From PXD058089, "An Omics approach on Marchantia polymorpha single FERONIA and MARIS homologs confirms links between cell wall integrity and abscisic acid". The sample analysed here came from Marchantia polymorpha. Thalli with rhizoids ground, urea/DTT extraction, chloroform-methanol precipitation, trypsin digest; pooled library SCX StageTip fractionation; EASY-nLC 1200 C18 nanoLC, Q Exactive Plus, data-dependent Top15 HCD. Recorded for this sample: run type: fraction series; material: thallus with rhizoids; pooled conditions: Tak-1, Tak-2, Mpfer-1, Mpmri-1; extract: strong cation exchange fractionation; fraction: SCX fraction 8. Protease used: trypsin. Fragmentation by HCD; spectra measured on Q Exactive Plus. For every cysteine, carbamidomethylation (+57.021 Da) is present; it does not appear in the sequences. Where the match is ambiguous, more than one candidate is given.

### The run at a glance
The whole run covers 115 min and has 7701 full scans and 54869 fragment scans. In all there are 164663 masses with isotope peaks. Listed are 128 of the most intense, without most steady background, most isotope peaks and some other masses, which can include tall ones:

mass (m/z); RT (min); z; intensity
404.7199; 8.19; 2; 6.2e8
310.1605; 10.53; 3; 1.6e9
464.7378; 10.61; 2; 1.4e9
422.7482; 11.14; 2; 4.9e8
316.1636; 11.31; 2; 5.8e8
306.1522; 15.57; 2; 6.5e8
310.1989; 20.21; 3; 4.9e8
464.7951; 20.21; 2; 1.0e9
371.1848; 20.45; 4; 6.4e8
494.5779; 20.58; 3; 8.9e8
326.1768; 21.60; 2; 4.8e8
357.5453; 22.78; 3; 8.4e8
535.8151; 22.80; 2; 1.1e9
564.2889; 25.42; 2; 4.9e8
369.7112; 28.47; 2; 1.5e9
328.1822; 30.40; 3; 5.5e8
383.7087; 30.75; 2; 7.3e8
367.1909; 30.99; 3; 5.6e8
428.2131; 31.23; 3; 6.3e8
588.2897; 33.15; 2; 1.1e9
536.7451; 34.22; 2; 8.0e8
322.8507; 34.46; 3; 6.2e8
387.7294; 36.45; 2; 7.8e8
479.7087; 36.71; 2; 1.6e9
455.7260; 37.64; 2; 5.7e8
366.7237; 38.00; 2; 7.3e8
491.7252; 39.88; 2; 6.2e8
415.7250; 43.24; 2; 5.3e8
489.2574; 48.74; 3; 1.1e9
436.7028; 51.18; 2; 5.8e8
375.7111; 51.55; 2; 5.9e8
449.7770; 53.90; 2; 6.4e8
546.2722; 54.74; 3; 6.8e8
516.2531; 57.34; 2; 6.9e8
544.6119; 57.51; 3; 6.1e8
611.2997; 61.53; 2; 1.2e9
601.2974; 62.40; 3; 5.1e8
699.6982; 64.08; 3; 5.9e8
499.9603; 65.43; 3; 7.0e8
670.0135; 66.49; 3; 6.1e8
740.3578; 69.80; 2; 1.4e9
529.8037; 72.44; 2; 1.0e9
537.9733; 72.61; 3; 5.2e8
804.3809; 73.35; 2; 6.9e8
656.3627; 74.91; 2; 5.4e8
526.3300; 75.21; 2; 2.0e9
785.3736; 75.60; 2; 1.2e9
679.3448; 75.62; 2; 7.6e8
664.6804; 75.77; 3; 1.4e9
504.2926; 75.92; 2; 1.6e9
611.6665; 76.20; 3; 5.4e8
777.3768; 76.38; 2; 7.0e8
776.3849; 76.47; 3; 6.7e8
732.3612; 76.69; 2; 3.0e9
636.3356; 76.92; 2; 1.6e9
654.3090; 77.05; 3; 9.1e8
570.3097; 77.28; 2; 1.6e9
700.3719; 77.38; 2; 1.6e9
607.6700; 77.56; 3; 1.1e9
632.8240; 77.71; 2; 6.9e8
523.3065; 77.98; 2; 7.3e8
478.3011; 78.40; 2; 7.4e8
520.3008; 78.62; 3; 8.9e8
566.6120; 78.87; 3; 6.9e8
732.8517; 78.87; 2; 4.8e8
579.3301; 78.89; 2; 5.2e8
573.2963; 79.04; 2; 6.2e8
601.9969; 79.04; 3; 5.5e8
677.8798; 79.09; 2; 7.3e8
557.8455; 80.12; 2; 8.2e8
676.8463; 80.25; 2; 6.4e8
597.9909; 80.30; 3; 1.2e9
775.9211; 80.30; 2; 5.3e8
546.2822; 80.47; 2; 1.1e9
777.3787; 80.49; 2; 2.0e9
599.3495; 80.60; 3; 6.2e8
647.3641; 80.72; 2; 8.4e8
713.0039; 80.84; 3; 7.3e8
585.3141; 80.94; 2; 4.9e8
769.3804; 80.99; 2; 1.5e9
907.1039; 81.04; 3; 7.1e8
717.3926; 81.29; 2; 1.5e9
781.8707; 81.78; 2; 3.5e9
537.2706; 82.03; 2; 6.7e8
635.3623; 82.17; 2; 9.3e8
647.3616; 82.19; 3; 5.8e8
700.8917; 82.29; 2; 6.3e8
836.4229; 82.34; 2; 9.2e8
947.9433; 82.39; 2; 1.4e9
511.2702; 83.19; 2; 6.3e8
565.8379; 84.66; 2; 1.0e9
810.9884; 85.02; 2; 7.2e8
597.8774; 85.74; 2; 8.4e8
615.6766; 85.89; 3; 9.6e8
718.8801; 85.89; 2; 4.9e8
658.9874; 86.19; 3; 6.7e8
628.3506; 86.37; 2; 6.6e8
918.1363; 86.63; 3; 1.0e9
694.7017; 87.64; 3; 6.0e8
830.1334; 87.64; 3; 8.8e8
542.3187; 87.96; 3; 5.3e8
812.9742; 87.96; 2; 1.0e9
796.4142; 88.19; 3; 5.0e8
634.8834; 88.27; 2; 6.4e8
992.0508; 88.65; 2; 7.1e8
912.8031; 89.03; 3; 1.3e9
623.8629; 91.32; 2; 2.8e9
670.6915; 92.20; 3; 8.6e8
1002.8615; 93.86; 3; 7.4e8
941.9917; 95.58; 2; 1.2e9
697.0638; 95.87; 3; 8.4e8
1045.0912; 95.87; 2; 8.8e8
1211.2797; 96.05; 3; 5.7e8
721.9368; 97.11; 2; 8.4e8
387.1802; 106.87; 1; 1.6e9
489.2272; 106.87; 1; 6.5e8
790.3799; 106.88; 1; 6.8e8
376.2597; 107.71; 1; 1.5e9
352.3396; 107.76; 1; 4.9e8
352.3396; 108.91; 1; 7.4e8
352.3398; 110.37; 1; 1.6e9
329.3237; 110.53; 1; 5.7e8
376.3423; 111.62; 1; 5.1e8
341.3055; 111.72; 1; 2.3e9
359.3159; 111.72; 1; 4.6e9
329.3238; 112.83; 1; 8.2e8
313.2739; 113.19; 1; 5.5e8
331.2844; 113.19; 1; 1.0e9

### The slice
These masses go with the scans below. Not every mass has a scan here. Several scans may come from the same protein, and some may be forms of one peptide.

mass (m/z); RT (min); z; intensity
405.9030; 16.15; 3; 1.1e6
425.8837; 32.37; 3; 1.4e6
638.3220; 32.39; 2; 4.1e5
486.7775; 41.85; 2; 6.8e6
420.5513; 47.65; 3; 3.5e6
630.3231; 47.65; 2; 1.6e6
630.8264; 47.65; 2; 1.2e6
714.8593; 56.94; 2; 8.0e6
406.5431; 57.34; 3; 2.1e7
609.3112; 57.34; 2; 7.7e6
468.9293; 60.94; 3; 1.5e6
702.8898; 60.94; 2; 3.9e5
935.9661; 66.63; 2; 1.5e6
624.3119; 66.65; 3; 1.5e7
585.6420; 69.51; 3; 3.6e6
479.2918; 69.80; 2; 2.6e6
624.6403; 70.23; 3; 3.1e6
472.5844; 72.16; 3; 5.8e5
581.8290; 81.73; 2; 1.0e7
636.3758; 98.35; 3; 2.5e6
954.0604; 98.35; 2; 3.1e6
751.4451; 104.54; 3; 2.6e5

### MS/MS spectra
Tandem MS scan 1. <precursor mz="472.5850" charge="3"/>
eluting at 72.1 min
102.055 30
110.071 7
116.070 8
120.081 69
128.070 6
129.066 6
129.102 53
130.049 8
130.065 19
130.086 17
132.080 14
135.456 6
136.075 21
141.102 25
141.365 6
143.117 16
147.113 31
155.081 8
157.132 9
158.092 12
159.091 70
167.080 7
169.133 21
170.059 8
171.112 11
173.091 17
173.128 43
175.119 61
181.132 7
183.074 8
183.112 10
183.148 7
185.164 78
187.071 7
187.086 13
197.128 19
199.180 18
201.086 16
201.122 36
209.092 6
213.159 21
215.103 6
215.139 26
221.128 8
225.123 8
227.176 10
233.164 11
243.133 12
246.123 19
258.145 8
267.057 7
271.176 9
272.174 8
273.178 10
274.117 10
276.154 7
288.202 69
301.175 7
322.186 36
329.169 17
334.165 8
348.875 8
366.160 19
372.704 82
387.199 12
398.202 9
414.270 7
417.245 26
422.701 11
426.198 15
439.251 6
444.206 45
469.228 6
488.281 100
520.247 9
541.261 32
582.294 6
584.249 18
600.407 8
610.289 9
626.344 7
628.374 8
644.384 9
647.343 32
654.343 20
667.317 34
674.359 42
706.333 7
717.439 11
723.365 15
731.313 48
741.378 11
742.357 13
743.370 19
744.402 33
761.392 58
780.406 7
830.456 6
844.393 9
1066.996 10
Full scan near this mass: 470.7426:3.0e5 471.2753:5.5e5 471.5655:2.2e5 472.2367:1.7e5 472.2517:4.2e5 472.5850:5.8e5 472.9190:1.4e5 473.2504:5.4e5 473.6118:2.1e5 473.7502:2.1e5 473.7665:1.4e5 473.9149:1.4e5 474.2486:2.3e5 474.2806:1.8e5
Peptide candidates:
1) KADEPLSWAEIR at M+1 - almost certain, 99%
Fragment assignments:
175.119 → y1
288.202 → y2
417.245 → y3
488.281 → y4
674.359 → y5
761.392 → y6
444.206 → b4
541.261 → b5
654.343 → b6
741.378 → b7
158.092 → y1-NH3
271.176 → y2-NH3
329.169 → y5-NH3^2
183.112 → b2-NH3
426.198 → b4-H2O
723.365 → b7-H2O
387.199 → int(LSW)
102.055 → Imm-E
159.091 → Imm-W

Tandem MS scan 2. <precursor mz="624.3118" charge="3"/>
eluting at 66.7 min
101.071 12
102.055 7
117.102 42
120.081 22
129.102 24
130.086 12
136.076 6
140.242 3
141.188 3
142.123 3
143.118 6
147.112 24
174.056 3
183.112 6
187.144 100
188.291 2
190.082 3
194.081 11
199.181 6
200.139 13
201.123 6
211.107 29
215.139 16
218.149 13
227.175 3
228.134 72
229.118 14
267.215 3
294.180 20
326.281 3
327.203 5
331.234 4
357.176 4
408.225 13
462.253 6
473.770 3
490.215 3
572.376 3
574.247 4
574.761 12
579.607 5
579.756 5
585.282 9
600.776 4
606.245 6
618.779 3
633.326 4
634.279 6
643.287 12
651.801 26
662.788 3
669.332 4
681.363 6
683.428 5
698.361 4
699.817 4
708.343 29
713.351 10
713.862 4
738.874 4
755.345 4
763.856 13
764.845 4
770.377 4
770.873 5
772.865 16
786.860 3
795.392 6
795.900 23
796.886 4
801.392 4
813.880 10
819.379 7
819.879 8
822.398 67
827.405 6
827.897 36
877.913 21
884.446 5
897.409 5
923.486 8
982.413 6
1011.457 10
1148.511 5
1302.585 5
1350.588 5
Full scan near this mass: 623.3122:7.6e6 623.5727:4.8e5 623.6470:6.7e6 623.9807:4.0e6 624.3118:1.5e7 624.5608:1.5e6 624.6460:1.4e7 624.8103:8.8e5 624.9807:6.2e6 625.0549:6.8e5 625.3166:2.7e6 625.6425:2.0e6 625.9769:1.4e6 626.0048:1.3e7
Peptide candidates:
1) VQVELGPHNNNNFNFK - almost certain, 99%
Fragment assignments:
147.112 → y1
294.180 → y2
408.225 → y3
669.332 → y5
897.409 → y7
1011.457 → y8
1148.511 → y9
574.761 → y9^2
1302.585 → y11
651.801 → y11^2
708.343 → y12^2
772.865 → y13^2
822.398 → y14^2
228.134 → b2
327.203 → b3
129.102 → y1-H2O
130.086 → y1-NH3
643.287 → y11-NH3^2
763.856 → y13-H2O^2
813.880 → y14-NH3^2
877.913 → y15-NH3^2
211.107 → b2-NH3
200.139 → a2
201.123 → int(VE-CO)
229.118 → int(VE)
357.176 → int(QVE)
101.071 → Imm-Q
102.055 → Imm-E
120.081 → Imm-F

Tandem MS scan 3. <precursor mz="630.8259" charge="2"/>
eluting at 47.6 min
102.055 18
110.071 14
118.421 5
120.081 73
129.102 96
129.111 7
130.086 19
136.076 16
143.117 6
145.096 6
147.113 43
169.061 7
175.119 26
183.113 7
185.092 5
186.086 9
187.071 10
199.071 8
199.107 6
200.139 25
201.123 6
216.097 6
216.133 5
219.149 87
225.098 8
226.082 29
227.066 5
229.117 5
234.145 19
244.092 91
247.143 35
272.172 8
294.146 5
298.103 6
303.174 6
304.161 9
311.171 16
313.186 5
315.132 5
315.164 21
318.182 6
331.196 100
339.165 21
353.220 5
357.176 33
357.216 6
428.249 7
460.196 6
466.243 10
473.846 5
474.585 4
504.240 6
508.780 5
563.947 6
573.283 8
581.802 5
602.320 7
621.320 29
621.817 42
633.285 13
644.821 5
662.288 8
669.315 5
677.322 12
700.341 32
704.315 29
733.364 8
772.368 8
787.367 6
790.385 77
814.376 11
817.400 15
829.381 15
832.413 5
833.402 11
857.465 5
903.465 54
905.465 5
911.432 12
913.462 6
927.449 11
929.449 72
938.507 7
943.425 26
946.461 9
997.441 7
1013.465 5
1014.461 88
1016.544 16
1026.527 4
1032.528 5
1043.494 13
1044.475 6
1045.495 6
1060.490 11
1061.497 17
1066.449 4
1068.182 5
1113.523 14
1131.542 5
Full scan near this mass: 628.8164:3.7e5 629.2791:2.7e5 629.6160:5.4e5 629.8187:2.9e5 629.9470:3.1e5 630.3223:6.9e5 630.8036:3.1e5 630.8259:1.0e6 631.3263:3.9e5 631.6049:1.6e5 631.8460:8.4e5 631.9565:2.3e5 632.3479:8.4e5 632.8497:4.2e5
Peptide candidates:
1) ENILGMRDPSK at M+1 - almost certain, 99%
Fragment assignments:
147.113 → y1
234.145 → y2
331.196 → y3
602.320 → y5
733.364 → y6
790.385 → y7
903.465 → y8
1016.544 → y9
508.780 → y9^2
244.092 → b2
357.176 → b3
929.449 → b8
1113.523 → b10
129.102 → y1-H2O
130.086 → y1-NH3
216.133 → y2-H2O
313.186 → y3-H2O
772.368 → y7-H2O
226.082 → b2-H2O
227.066 → b2-NH3
339.165 → b3-H2O
911.432 → b8-H2O
102.055 → a1
216.097 → a2
621.320 → p-H2O^2
185.092 → int(PS)
460.196 → int(GMRD)
129.111 → Imm-R
621.817 → p-H2O^2 13C

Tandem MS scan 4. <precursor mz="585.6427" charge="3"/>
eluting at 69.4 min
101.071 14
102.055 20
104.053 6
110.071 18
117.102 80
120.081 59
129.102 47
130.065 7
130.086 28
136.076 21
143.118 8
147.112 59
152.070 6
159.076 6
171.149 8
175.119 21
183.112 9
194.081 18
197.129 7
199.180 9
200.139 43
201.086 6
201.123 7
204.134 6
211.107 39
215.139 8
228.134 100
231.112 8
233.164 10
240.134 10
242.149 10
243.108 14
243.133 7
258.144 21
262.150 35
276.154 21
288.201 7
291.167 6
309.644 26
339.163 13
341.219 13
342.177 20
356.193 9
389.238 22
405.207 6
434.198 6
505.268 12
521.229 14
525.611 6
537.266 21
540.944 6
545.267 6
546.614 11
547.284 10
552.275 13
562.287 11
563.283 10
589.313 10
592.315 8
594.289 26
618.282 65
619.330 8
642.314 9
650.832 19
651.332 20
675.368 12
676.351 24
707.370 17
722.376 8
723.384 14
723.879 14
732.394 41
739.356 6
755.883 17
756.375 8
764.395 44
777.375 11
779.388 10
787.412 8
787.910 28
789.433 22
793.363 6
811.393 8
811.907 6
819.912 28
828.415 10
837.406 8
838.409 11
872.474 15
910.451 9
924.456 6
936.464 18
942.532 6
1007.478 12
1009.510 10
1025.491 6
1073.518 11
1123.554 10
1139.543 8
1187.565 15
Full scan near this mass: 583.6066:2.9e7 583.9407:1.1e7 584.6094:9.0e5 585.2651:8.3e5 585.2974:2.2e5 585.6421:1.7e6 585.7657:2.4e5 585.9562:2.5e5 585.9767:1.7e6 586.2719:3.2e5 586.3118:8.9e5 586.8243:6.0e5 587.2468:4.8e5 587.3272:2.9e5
Peptide candidates:
1) VQNLLNHM(+15.99)LSAELEK - almost certain, 99%
Fragment assignments:
147.112 → y1
276.154 → y2
389.238 → y3
589.313 → y5
676.351 → y6
789.433 → y7
936.464 → y8
1073.518 → y9
537.266 → y9^2
1187.565 → y10
594.289 → y10^2
650.832 → y11^2
707.370 → y12^2
764.395 → y13^2
828.415 → y14^2
228.134 → b2
342.177 → b3
619.330 → b11^2
129.102 → y1-H2O
130.086 → y1-NH3
258.144 → y2-H2O
872.474 → y8-CH4SO
505.268 → y9-CH4SO^2
562.287 → y10-CH4SO^2
642.314 → y11-NH3^2
675.368 → y12-CH4SO^2
732.394 → y13-CH4SO^2
755.883 → y13-NH3^2
819.912 → y14-NH3^2
211.107 → b2-NH3
200.139 → a2
341.219 → int(NLL)
356.193 → int(QNL)
101.071 → Imm-Q
102.055 → Imm-E
104.053 → Imm-M
110.071 → Imm-H
651.332 → y11^2 13C

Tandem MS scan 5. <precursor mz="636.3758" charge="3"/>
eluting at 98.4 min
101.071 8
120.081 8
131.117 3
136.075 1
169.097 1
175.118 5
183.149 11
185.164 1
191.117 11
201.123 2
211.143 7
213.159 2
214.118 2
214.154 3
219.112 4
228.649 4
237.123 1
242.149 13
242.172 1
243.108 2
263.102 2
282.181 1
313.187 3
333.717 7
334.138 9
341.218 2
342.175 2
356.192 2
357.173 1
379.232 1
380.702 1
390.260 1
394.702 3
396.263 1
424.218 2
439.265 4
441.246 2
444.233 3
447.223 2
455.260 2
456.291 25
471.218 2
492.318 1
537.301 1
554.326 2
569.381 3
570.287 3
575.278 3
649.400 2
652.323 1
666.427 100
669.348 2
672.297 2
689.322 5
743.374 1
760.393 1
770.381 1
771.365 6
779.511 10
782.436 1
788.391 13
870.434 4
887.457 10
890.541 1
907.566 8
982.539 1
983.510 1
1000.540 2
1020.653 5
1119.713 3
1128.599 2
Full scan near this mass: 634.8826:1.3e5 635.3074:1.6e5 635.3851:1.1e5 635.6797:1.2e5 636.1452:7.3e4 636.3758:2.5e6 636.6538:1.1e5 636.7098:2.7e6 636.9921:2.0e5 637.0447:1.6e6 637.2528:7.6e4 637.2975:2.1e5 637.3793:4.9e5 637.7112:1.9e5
Peptide candidates:
1) AFDLQNVVIQIPLPALR - almost certain, 99%
Fragment assignments:
175.118 → y1
456.291 → y4
228.649 → y4^2
666.427 → y6
333.717 → y6^2
779.511 → y7
390.260 → y7^2
907.566 → y8
1020.653 → y9
1119.713 → y10
219.112 → b2
334.138 → b3
447.223 → b4
575.278 → b5
689.322 → b6
788.391 → b7
887.457 → b8
1000.540 → b9
1128.599 → b10
439.265 → y4-NH3
649.400 → y6-NH3
890.541 → y8-NH3
672.297 → b6-NH3
770.381 → b7-H2O
771.365 → b7-NH3
870.434 → b8-NH3
982.539 → b9-H2O
983.510 → b9-NH3
191.117 → a2
760.393 → a7
169.097 → int(PA)
183.149 → int(IP-CO)
185.164 → int(VI-CO)
211.143 → int(IP)
213.159 → int(VI)
214.118 → int(NV)
214.154 → int(LQ-CO)
242.149 → int(LQ)
243.108 → int(QN)
263.102 → int(FD)
282.181 → int(LPA)
313.187 → int(NVV)
341.218 → int(VIQ)
342.175 → int(QNV)
356.192 → int(LQN)
357.173 → int(DLQ)
379.232 → int(PLPA)
441.246 → int(QNVV)
455.260 → int(LQNV)
471.218 → int(DLQN)
492.318 → int(PLPAL)
101.071 → Imm-Q
120.081 → Imm-F

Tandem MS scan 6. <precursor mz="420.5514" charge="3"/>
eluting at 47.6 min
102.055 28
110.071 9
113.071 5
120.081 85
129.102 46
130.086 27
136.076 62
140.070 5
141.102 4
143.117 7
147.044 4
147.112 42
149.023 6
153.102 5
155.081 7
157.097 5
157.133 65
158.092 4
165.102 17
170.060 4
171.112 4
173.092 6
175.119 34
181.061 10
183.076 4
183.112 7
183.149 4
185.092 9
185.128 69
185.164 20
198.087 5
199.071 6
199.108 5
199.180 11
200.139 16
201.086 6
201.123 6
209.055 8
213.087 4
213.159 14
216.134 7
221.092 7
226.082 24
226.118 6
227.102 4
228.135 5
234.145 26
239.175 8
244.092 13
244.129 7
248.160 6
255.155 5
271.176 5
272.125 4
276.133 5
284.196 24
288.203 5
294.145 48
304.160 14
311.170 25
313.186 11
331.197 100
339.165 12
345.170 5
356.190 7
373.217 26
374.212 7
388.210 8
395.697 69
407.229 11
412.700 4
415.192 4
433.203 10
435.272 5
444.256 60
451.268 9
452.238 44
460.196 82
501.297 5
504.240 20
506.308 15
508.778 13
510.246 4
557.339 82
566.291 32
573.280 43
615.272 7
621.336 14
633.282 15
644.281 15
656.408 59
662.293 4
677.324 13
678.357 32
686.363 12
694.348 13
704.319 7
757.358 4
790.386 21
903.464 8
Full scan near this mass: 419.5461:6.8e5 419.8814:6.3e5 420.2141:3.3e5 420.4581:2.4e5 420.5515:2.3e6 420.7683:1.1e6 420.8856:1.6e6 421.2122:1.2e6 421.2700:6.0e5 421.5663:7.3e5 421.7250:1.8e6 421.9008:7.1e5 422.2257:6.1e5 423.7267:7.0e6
Peptide candidates:
1) ENILGMRDPSK - almost certain, 99%
Fragment assignments:
147.112 → y1
234.145 → y2
331.197 → y3
790.386 → y7
395.697 → y7^2
903.464 → y8
452.238 → y8^2
508.778 → y9^2
244.092 → b2
129.102 → y1-H2O
130.086 → y1-NH3
216.134 → y2-H2O
313.186 → y3-H2O
157.097 → y3-H2O^2
226.082 → b2-H2O
339.165 → b3-H2O
102.055 → a1
284.196 → int(ILG)
345.170 → int(GMR)
460.196 → int(GMRD)
Likely also present: YGDAFIR [z=2] - y1 175.119, b2 221.092, y2 288.203, y3 435.272, y4 506.308, y5 621.336, y6 678.357

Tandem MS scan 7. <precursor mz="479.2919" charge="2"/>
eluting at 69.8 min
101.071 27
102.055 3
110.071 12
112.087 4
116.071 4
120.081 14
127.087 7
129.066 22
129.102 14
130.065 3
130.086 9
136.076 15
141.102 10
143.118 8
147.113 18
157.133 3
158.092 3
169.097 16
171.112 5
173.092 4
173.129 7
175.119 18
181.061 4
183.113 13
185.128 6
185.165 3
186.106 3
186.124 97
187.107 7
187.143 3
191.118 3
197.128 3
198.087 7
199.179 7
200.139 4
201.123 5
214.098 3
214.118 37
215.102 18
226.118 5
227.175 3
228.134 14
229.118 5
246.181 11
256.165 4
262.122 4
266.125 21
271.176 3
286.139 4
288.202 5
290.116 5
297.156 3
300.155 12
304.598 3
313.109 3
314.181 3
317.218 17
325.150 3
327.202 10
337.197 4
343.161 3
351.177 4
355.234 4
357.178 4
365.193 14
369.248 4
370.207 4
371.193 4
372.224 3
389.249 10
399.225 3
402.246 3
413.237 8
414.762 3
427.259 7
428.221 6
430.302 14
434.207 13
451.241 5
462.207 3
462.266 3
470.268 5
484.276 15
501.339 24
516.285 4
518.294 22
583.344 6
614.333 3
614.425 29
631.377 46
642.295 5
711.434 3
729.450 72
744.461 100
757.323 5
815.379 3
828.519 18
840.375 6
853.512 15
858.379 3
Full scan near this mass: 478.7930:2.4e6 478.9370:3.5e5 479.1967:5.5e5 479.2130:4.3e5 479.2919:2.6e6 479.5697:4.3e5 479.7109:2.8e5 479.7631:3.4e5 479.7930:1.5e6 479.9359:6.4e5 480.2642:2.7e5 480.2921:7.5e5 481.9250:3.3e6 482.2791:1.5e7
Peptide candidates:
1) NVLLETLR - highly likely, 95%
Fragment assignments:
175.119 → y1
288.202 → y2
389.249 → y3
518.294 → y4
631.377 → y5
744.461 → y6
214.118 → b2
327.202 → b3
158.092 → y1-NH3
271.176 → y2-NH3
372.224 → y3-NH3
186.124 → a2
102.055 → Imm-E
112.087 → Imm-R-NH3
Likely also present: GAVDLALAVK [z=2] - b2 129.066, y1 147.113, b3 228.134, y2 246.181, y3 317.218, b4 343.161, y4 430.302, y5 501.339, y6 614.425, y7 729.450, y8 828.519

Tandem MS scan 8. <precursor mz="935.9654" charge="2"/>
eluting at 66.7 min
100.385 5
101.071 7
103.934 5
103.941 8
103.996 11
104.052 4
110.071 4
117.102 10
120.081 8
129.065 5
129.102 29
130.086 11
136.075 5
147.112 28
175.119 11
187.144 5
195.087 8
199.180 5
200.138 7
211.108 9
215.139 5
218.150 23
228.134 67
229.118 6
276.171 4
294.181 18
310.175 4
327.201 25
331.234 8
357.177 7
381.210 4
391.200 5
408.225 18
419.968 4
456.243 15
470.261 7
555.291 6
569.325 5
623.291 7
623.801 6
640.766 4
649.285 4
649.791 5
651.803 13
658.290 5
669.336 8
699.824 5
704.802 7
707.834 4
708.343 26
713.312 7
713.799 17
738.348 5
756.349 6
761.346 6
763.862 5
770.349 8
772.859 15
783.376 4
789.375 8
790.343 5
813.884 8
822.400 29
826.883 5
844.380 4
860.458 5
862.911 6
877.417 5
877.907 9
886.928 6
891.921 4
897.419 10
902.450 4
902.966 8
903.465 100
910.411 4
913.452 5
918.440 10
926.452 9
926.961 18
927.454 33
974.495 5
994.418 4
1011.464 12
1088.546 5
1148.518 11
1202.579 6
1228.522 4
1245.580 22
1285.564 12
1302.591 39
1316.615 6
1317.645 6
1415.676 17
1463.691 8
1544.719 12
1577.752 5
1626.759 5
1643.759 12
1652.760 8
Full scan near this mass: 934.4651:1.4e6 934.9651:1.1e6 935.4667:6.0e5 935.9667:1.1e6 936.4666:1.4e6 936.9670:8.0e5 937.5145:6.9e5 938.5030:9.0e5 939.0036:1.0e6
The same neutral mass as scan 2, at another charge and at about the same time. The peaks in common include that scan's y7, y8, y9, y11, y11^2, y12^2, y13^2 and y14^2.
Peptide candidates:
1) VQVELGPHNNNNFNFK - almost certain, 99%
Fragment assignments:
147.112 → y1
294.181 → y2
408.225 → y3
555.291 → y4
669.336 → y5
783.376 → y6
897.419 → y7
1011.464 → y8
1148.518 → y9
1245.580 → y10
623.291 → y10^2
1302.591 → y11
651.803 → y11^2
1415.676 → y12
708.343 → y12^2
1544.719 → y13
772.859 → y13^2
822.400 → y14^2
228.134 → b2
327.201 → b3
456.243 → b4
569.325 → b5
860.458 → b8
974.495 → b9
1088.546 → b10
1202.579 → b11
1316.615 → b12
1463.691 → b13
1577.752 → b14
789.375 → b14^2
862.911 → b15^2
129.102 → y1-H2O
130.086 → y1-NH3
276.171 → y2-H2O
391.200 → y3-NH3
1285.564 → y11-NH3
699.824 → y12-NH3^2
763.862 → y13-H2O^2
1626.759 → y14-NH3
813.884 → y14-NH3^2
877.417 → y15-H2O^2
877.907 → y15-NH3^2
211.108 → b2-NH3
310.175 → b3-NH3
200.138 → a2
926.961 → p-H2O^2
927.454 → p-NH3^2
229.118 → int(VE)
357.177 → int(QVE)
470.261 → int(QVEL)
101.071 → Imm-Q
110.071 → Imm-H
120.081 → Imm-F

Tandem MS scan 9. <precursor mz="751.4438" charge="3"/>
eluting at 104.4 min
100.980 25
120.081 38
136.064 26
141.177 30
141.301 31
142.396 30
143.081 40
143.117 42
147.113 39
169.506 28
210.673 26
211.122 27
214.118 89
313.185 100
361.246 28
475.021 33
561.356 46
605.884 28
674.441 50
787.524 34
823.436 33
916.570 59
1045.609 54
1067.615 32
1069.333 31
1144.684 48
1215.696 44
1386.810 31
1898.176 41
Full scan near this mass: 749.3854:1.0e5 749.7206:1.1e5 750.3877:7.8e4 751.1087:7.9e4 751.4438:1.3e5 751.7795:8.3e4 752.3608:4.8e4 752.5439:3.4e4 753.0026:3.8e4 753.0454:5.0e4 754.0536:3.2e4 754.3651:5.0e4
Peptide candidates:
1) AAAVITDPIAIAVEEILTVTIK at M+1 - almost certain, 99%
Fragment assignments:
147.113 → y1
361.246 → y3
561.356 → y5
674.441 → y6
787.524 → y7
916.570 → y8
1045.609 → y9
1144.684 → y10
1215.696 → y11
143.081 → b2
214.118 → b3
313.185 → b4

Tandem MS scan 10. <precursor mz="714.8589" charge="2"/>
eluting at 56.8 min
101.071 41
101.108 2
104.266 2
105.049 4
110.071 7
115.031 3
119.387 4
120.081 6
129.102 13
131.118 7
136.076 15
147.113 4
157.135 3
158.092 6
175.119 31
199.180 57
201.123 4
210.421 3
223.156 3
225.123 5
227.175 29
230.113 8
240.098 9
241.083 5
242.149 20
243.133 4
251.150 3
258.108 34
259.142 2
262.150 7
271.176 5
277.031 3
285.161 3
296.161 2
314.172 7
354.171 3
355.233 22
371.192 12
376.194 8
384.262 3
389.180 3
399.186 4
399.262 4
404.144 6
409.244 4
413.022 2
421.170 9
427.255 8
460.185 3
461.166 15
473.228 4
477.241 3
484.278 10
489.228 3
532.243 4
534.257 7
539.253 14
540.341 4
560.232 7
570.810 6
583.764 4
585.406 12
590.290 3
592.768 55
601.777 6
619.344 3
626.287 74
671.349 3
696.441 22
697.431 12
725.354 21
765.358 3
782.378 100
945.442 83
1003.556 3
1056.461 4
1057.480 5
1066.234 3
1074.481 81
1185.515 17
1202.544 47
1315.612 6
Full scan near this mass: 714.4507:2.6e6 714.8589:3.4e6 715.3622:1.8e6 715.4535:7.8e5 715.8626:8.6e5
Peptide candidates:
1) ILQEYGVSYNSR - almost certain, 99%
Fragment assignments:
175.119 → y1
262.150 → y2
376.194 → y3
539.253 → y4
626.287 → y5
725.354 → y6
782.378 → y7
945.442 → y8
473.228 → y8^2
1074.481 → y9
1202.544 → y10
601.777 → y10^2
1315.612 → y11
227.175 → b2
355.233 → b3
484.278 → b4
158.092 → y1-NH3
765.358 → y7-NH3
1056.461 → y9-H2O
1185.515 → y10-NH3
592.768 → y10-H2O^2
199.180 → a2
230.113 → int(QE-CO)
240.098 → int(QE-H2O)
242.149 → int(LQ)
258.108 → int(QE)
371.192 → int(LQE)
421.170 → int(QEY)
534.257 → int(LQEY)
101.071 → Imm-Q
136.076 → Imm-Y

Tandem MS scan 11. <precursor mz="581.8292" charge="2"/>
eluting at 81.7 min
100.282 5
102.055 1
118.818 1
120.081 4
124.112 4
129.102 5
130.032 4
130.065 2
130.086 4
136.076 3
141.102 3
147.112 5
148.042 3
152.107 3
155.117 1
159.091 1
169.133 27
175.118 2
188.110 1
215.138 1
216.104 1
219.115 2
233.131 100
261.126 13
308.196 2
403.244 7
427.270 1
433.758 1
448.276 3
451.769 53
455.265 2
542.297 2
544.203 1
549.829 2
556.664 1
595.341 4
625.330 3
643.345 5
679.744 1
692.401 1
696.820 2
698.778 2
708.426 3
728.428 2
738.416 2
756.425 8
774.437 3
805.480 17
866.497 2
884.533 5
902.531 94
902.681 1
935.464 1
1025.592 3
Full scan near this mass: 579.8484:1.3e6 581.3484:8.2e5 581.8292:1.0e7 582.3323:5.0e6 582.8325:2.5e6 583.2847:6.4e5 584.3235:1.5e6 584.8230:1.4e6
Peptide candidates:
1) M(+15.99)IPPLFSTIK - almost certain, 99%
Fragment assignments:
147.112 → y1
448.276 → y4
595.341 → y5
708.426 → y6
805.480 → y7
403.244 → y7^2
902.531 → y8
451.769 → y8^2
261.126 → b2
129.102 → y1-H2O
130.086 → y1-NH3
738.416 → b7-CH4SO
233.131 → a2
549.829 → p-CH4SO^2
215.138 → int(TI)
308.196 → int(IPP)
455.265 → int(PPLF)
542.297 → int(PPLFS)
643.345 → int(PPLFST)
120.081 → Imm-F

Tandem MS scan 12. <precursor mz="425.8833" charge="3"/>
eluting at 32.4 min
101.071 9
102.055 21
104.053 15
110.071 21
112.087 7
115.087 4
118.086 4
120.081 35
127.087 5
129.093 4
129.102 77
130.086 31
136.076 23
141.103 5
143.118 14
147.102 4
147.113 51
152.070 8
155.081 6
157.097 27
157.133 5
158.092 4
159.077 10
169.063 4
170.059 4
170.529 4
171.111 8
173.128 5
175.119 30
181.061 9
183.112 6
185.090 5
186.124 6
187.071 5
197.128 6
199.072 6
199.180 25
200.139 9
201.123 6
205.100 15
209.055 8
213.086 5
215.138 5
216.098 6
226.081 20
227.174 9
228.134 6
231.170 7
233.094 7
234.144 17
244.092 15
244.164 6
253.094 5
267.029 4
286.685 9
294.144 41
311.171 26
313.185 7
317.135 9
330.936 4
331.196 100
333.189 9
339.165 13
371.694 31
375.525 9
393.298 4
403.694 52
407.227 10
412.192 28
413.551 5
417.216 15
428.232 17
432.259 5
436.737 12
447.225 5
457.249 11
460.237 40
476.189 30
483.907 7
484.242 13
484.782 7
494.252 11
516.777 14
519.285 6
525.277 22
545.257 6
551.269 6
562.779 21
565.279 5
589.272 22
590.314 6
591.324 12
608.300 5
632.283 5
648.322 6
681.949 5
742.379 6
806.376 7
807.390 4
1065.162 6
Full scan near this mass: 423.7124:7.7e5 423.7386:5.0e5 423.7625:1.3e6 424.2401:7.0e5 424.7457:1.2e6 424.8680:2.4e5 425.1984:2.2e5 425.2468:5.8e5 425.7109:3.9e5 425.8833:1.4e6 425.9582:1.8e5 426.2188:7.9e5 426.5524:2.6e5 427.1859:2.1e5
Compared with scan 6, the neutral mass is about 16.00 Da heavier. Recurring here: scan 6's b2, y1, y2 and y3. Shifted by that mass, divided by the ion's charge: scan 6's y7 to 806.376, y7^2 to 403.694, y8^2 to 460.237, y9^2 to 516.777.
Peptide candidates:
1) ENILGM(+15.99)RDPSK - almost certain, 99%
Fragment assignments:
147.113 → y1
234.144 → y2
331.196 → y3
806.376 → y7
403.694 → y7^2
460.237 → y8^2
516.777 → y9^2
244.092 → b2
129.102 → y1-H2O
130.086 → y1-NH3
313.185 → y3-H2O
157.097 → y3-H2O^2
742.379 → y7-CH4SO
371.694 → y7-CH4SO^2
484.782 → y9-CH4SO^2
226.081 → b2-H2O
339.165 → b3-H2O
102.055 → a1
216.098 → a2
476.189 → int(GM(+15.99)RD)
104.053 → Imm-M
112.087 → Imm-R-NH3

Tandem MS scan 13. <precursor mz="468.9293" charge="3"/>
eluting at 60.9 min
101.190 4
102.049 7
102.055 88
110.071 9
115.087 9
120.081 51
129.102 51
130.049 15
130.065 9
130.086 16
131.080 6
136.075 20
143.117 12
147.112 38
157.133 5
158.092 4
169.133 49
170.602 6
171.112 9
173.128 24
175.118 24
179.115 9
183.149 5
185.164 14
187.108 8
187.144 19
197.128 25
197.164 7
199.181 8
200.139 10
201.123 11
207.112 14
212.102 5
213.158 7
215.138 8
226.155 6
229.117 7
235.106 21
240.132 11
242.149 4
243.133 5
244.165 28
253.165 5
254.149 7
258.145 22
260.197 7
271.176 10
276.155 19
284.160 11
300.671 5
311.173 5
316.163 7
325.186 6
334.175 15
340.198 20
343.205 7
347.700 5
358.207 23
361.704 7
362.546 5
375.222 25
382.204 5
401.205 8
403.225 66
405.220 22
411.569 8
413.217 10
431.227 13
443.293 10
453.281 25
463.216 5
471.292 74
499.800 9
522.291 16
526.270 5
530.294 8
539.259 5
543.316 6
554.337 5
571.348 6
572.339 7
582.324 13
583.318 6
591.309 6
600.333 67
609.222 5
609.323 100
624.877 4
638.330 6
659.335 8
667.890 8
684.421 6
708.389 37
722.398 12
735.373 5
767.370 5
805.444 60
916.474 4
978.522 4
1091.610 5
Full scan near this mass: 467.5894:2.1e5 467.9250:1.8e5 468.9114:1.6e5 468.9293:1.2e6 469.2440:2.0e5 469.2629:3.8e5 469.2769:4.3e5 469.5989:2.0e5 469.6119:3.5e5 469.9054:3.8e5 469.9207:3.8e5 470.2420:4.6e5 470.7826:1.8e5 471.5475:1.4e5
Peptide candidates:
1) KAASLEPVSFVEK - almost certain, 99%
Fragment assignments:
147.112 → y1
276.155 → y2
375.222 → y3
522.291 → y4
609.323 → y5
708.389 → y6
805.444 → y7
403.225 → y7^2
200.139 → b2
271.176 → b3
358.207 → b4
471.292 → b5
600.333 → b6
300.671 → b6^2
129.102 → y1-H2O
130.086 → y1-NH3
258.145 → y2-H2O
591.309 → y5-H2O
916.474 → y8-H2O
253.165 → b3-H2O
254.149 → b3-NH3
340.198 → b4-H2O
170.602 → b4-H2O^2
453.281 → b5-H2O
582.324 → b6-H2O
443.293 → a5
572.339 → a6
169.133 → int(PV-CO)
173.128 → int(SL-CO)
187.108 → int(VS)
197.128 → int(PV)
201.123 → int(SL)
207.112 → int(SF-CO)
215.138 → int(LE-CO)
229.117 → int(VE)
235.106 → int(SF)
243.133 → int(LE)
284.160 → int(PVS)
316.163 → int(VSF-H2O)
334.175 → int(VSF)
401.205 → int(ASLE)
431.227 → int(PVSF)
463.216 → int(SFVE)
530.294 → int(PVSFV)
659.335 → int(PVSFVE)
102.055 → Imm-E
120.081 → Imm-F

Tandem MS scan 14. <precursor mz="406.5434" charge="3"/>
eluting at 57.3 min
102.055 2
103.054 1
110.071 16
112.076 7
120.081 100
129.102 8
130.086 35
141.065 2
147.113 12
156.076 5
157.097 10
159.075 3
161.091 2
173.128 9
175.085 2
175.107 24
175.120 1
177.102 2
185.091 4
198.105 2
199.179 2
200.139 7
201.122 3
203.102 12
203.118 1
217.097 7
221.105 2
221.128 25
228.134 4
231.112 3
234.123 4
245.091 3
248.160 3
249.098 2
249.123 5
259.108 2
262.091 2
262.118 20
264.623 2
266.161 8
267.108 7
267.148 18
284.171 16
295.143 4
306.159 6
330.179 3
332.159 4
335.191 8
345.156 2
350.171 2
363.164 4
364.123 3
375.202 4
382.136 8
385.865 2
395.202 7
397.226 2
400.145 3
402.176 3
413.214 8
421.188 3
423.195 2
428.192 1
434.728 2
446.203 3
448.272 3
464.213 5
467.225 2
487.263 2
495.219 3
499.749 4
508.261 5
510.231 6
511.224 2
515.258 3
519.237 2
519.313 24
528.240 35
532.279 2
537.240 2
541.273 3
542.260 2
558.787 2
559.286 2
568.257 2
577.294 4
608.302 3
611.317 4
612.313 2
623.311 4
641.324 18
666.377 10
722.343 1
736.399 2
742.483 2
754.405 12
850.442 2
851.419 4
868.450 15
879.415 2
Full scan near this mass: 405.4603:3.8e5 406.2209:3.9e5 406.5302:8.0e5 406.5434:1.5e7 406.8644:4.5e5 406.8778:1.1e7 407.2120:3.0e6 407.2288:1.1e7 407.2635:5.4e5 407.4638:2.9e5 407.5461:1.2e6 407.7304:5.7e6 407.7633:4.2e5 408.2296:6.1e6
Peptide candidates:
1) TTFNLLDEHK - almost certain, 99%
Fragment assignments:
147.113 → y1
284.171 → y2
413.214 → y3
528.240 → y4
264.623 → y4^2
641.324 → y5
754.405 → y6
868.450 → y7
434.728 → y7^2
508.261 → y8^2
558.787 → y9^2
203.102 → b2
350.171 → b3
464.213 → b4
577.294 → b5
129.102 → y1-H2O
130.086 → y1-NH3
266.161 → y2-H2O
267.148 → y2-NH3
395.202 → y3-H2O
198.105 → y3-H2O^2
510.231 → y4-H2O
623.311 → y5-H2O
736.399 → y6-H2O
850.442 → y7-H2O
851.419 → y7-NH3
499.749 → y8-NH3^2
185.091 → b2-H2O
332.159 → b3-H2O
446.203 → b4-H2O
559.286 → b5-H2O
175.107 → a2
200.139 → int(NL-CO)
221.128 → int(TF-CO)
228.134 → int(NL)
231.112 → int(TF-H2O)
234.123 → int(FN-CO)
249.098 → int(EH-H2O)
249.123 → int(TF)
262.118 → int(FN)
267.108 → int(EH)
345.156 → int(TFN-H2O)
363.164 → int(TFN)
364.123 → int(DEH-H2O)
375.202 → int(FNL)
382.136 → int(DEH)
495.219 → int(LDEH)
102.055 → Imm-E
110.071 → Imm-H
120.081 → Imm-F

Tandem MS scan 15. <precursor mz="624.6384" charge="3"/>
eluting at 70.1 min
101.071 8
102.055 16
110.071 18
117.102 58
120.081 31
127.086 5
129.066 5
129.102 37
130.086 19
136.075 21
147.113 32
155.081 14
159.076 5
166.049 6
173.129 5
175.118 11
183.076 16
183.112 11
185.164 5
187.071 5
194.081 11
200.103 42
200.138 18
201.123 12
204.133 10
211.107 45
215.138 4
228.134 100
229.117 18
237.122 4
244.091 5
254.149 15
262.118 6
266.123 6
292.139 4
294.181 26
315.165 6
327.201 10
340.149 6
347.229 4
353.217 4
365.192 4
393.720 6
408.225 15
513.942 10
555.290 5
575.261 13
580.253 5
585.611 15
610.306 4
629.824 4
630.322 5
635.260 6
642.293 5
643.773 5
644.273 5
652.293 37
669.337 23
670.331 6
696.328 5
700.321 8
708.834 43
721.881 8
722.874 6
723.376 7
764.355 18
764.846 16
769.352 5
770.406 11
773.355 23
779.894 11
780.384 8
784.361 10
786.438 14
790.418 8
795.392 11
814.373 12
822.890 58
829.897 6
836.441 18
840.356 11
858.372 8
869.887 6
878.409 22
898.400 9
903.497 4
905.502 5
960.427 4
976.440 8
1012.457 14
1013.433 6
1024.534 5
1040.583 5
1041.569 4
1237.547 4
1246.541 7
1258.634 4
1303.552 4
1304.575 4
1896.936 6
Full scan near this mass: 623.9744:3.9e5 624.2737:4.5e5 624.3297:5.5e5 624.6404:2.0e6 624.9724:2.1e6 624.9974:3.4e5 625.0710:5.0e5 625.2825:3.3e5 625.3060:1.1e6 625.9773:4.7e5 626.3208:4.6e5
Compared with scan 8, the neutral mass is about 0.98 Da heavier. Recurring here: scan 8's b2, b3, y1, y2, y3, y4 and y5. Shifted by that mass, divided by the ion's charge: scan 8's y6 to 784.361, y7 to 898.400, y8 to 1012.457, y11^2 to 652.293, y12^2 to 708.834.
Peptide candidates:
1) VQVELGPHNNN(+0.98)NFNFK - highly likely, 95%
Fragment assignments:
147.113 → y1
294.181 → y2
408.225 → y3
555.290 → y4
669.337 → y5
784.361 → y6
898.400 → y7
1012.457 → y8
575.261 → y9^2
652.293 → y11^2
708.834 → y12^2
773.355 → y13^2
822.890 → y14^2
228.134 → b2
327.201 → b3
129.102 → y1-H2O
130.086 → y1-NH3
643.773 → y11-NH3^2
700.321 → y12-NH3^2
764.355 → y13-H2O^2
764.846 → y13-NH3^2
814.373 → y14-NH3^2
878.409 → y15-NH3^2
211.107 → b2-NH3
200.138 → a2
127.086 → int(GP-CO)
155.081 → int(GP)
201.123 → int(VE-CO)
229.117 → int(VE)
262.118 → int(NF)
292.139 → int(GPH)
101.071 → Imm-Q
102.055 → Imm-E
110.071 → Imm-H
120.081 → Imm-F
644.273 → y11-NH3^2 13C

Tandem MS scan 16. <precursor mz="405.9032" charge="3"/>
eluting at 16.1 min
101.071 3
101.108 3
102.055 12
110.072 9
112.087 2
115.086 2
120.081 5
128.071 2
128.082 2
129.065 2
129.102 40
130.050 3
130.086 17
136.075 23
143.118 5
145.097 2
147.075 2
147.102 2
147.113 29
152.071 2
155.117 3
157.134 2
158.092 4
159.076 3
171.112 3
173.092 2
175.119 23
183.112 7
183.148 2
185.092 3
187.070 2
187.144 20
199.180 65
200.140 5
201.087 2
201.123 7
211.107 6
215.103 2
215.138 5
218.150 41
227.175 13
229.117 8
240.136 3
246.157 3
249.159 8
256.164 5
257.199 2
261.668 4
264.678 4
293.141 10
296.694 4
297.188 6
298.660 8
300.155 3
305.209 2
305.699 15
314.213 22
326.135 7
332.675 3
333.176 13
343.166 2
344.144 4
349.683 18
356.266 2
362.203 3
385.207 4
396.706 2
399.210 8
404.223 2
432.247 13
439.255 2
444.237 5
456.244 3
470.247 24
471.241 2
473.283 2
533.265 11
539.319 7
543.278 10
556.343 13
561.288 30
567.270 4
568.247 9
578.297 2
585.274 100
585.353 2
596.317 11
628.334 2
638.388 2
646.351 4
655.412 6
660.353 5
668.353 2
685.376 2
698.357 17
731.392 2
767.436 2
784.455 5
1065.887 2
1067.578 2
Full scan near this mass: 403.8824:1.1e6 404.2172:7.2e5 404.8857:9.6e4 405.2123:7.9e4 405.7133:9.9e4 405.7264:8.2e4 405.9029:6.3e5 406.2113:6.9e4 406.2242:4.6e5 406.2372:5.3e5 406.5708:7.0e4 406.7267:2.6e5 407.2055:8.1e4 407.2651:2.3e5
Peptide candidates:
1) KKVEAVEVDAK - almost certain, 99%
Fragment assignments:
147.113 → y1
218.150 → y2
333.176 → y3
432.247 → y4
561.288 → y5
660.353 → y6
731.392 → y7
257.199 → b2
129.102 → b2^2
356.266 → b3
556.343 → b5
655.412 → b6
784.455 → b7
130.086 → y1-NH3
200.140 → y2-H2O
201.123 → y2-NH3
543.278 → y5-H2O
539.319 → b5-NH3
638.388 → b6-NH3
767.436 → b7-NH3
101.108 → a1
300.155 → int(VEA)
326.135 → int(EVD-H2O)
344.144 → int(EVD)
102.055 → Imm-E

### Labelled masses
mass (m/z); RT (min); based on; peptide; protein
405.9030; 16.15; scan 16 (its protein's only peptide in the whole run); KKVEAVEVDAK; SDE2-like domain-containing protein (A0AAF6B5N1) (rests on one peptide)
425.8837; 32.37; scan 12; ENILGM(+15.99)RDPSK; Coatomer subunit delta (A0A176VDM9)
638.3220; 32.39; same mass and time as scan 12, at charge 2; ENILGM(+15.99)RDPSK; Coatomer subunit delta (A0A176VDM9)
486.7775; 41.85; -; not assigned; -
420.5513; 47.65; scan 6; ENILGMRDPSK; Coatomer subunit delta (A0A176VDM9)
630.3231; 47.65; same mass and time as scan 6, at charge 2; ENILGMRDPSK; Coatomer subunit delta (A0A176VDM9)
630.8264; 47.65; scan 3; ENILGMRDPSK at M+1; Coatomer subunit delta (A0A176VDM9)
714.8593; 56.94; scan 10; ILQEYGVSYNSR; Glutaredoxin domain-containing protein (A0AAF6AZT5)
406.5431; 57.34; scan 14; TTFNLLDEHK; Ion transport domain-containing protein (A0A176W9B8)
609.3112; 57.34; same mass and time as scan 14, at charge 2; TTFNLLDEHK; Ion transport domain-containing protein (A0A176W9B8)
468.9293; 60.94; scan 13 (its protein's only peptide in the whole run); KAASLEPVSFVEK; RNA helicase (A0AAF6B7P4) (rests on one peptide)
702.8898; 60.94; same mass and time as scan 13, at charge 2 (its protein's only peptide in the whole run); KAASLEPVSFVEK; RNA helicase (A0AAF6B7P4) (rests on one peptide)
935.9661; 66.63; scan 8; VQVELGPHNNNNFNFK; Coatomer subunit delta (A0A176VDM9)
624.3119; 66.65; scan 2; VQVELGPHNNNNFNFK; Coatomer subunit delta (A0A176VDM9)
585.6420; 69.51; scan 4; VQNLLNHM(+15.99)LSAELEK; Ion transport domain-containing protein (A0A176W9B8)
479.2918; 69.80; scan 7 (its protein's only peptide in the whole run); NVLLETLR; Cytochrome P450 (A0A176WHS3) (rests on one peptide)
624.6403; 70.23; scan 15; VQVELGPHNNN(+0.98)NFNFK; Coatomer subunit delta (A0A176VDM9)
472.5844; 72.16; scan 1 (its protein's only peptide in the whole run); KADEPLSWAEIR at M+1; Cytochrome P450 (A0A176WHS3) (rests on one peptide)
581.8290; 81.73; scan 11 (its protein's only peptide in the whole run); M(+15.99)IPPLFSTIK; Flotillin-like (A0A176WQX3) (rests on one peptide)
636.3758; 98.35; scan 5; AFDLQNVVIQIPLPALR; Coatomer subunit delta (A0A176VDM9)
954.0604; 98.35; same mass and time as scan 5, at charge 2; AFDLQNVVIQIPLPALR; Coatomer subunit delta (A0A176VDM9)
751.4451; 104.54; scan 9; AAAVITDPIAIAVEEILTVTIK at M+1; Coatomer subunit delta (A0A176VDM9)

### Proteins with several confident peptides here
- Scans 1 and 7: 2 peptides of Cytochrome P450 (AXG93_3218s1160, A0A176WHS3). These scans cover residues 352-363 and 370-377 of its 504 residues.
- Scans 2, 3, 5, 6, 8, 9, 12 and 15: 4 peptides of Coatomer subunit delta (AXG93_3810s1120, A0A176VDM9). These scans cover residues 406-427, 455-470, 483-493 and 542-558 of its 665 residues.
- Scans 4 and 14: 2 peptides of Ion transport domain-containing protein (AXG93_509s1530, A0A176W9B8). These scans cover residues 341-350 and 735-749 of its 753 residues.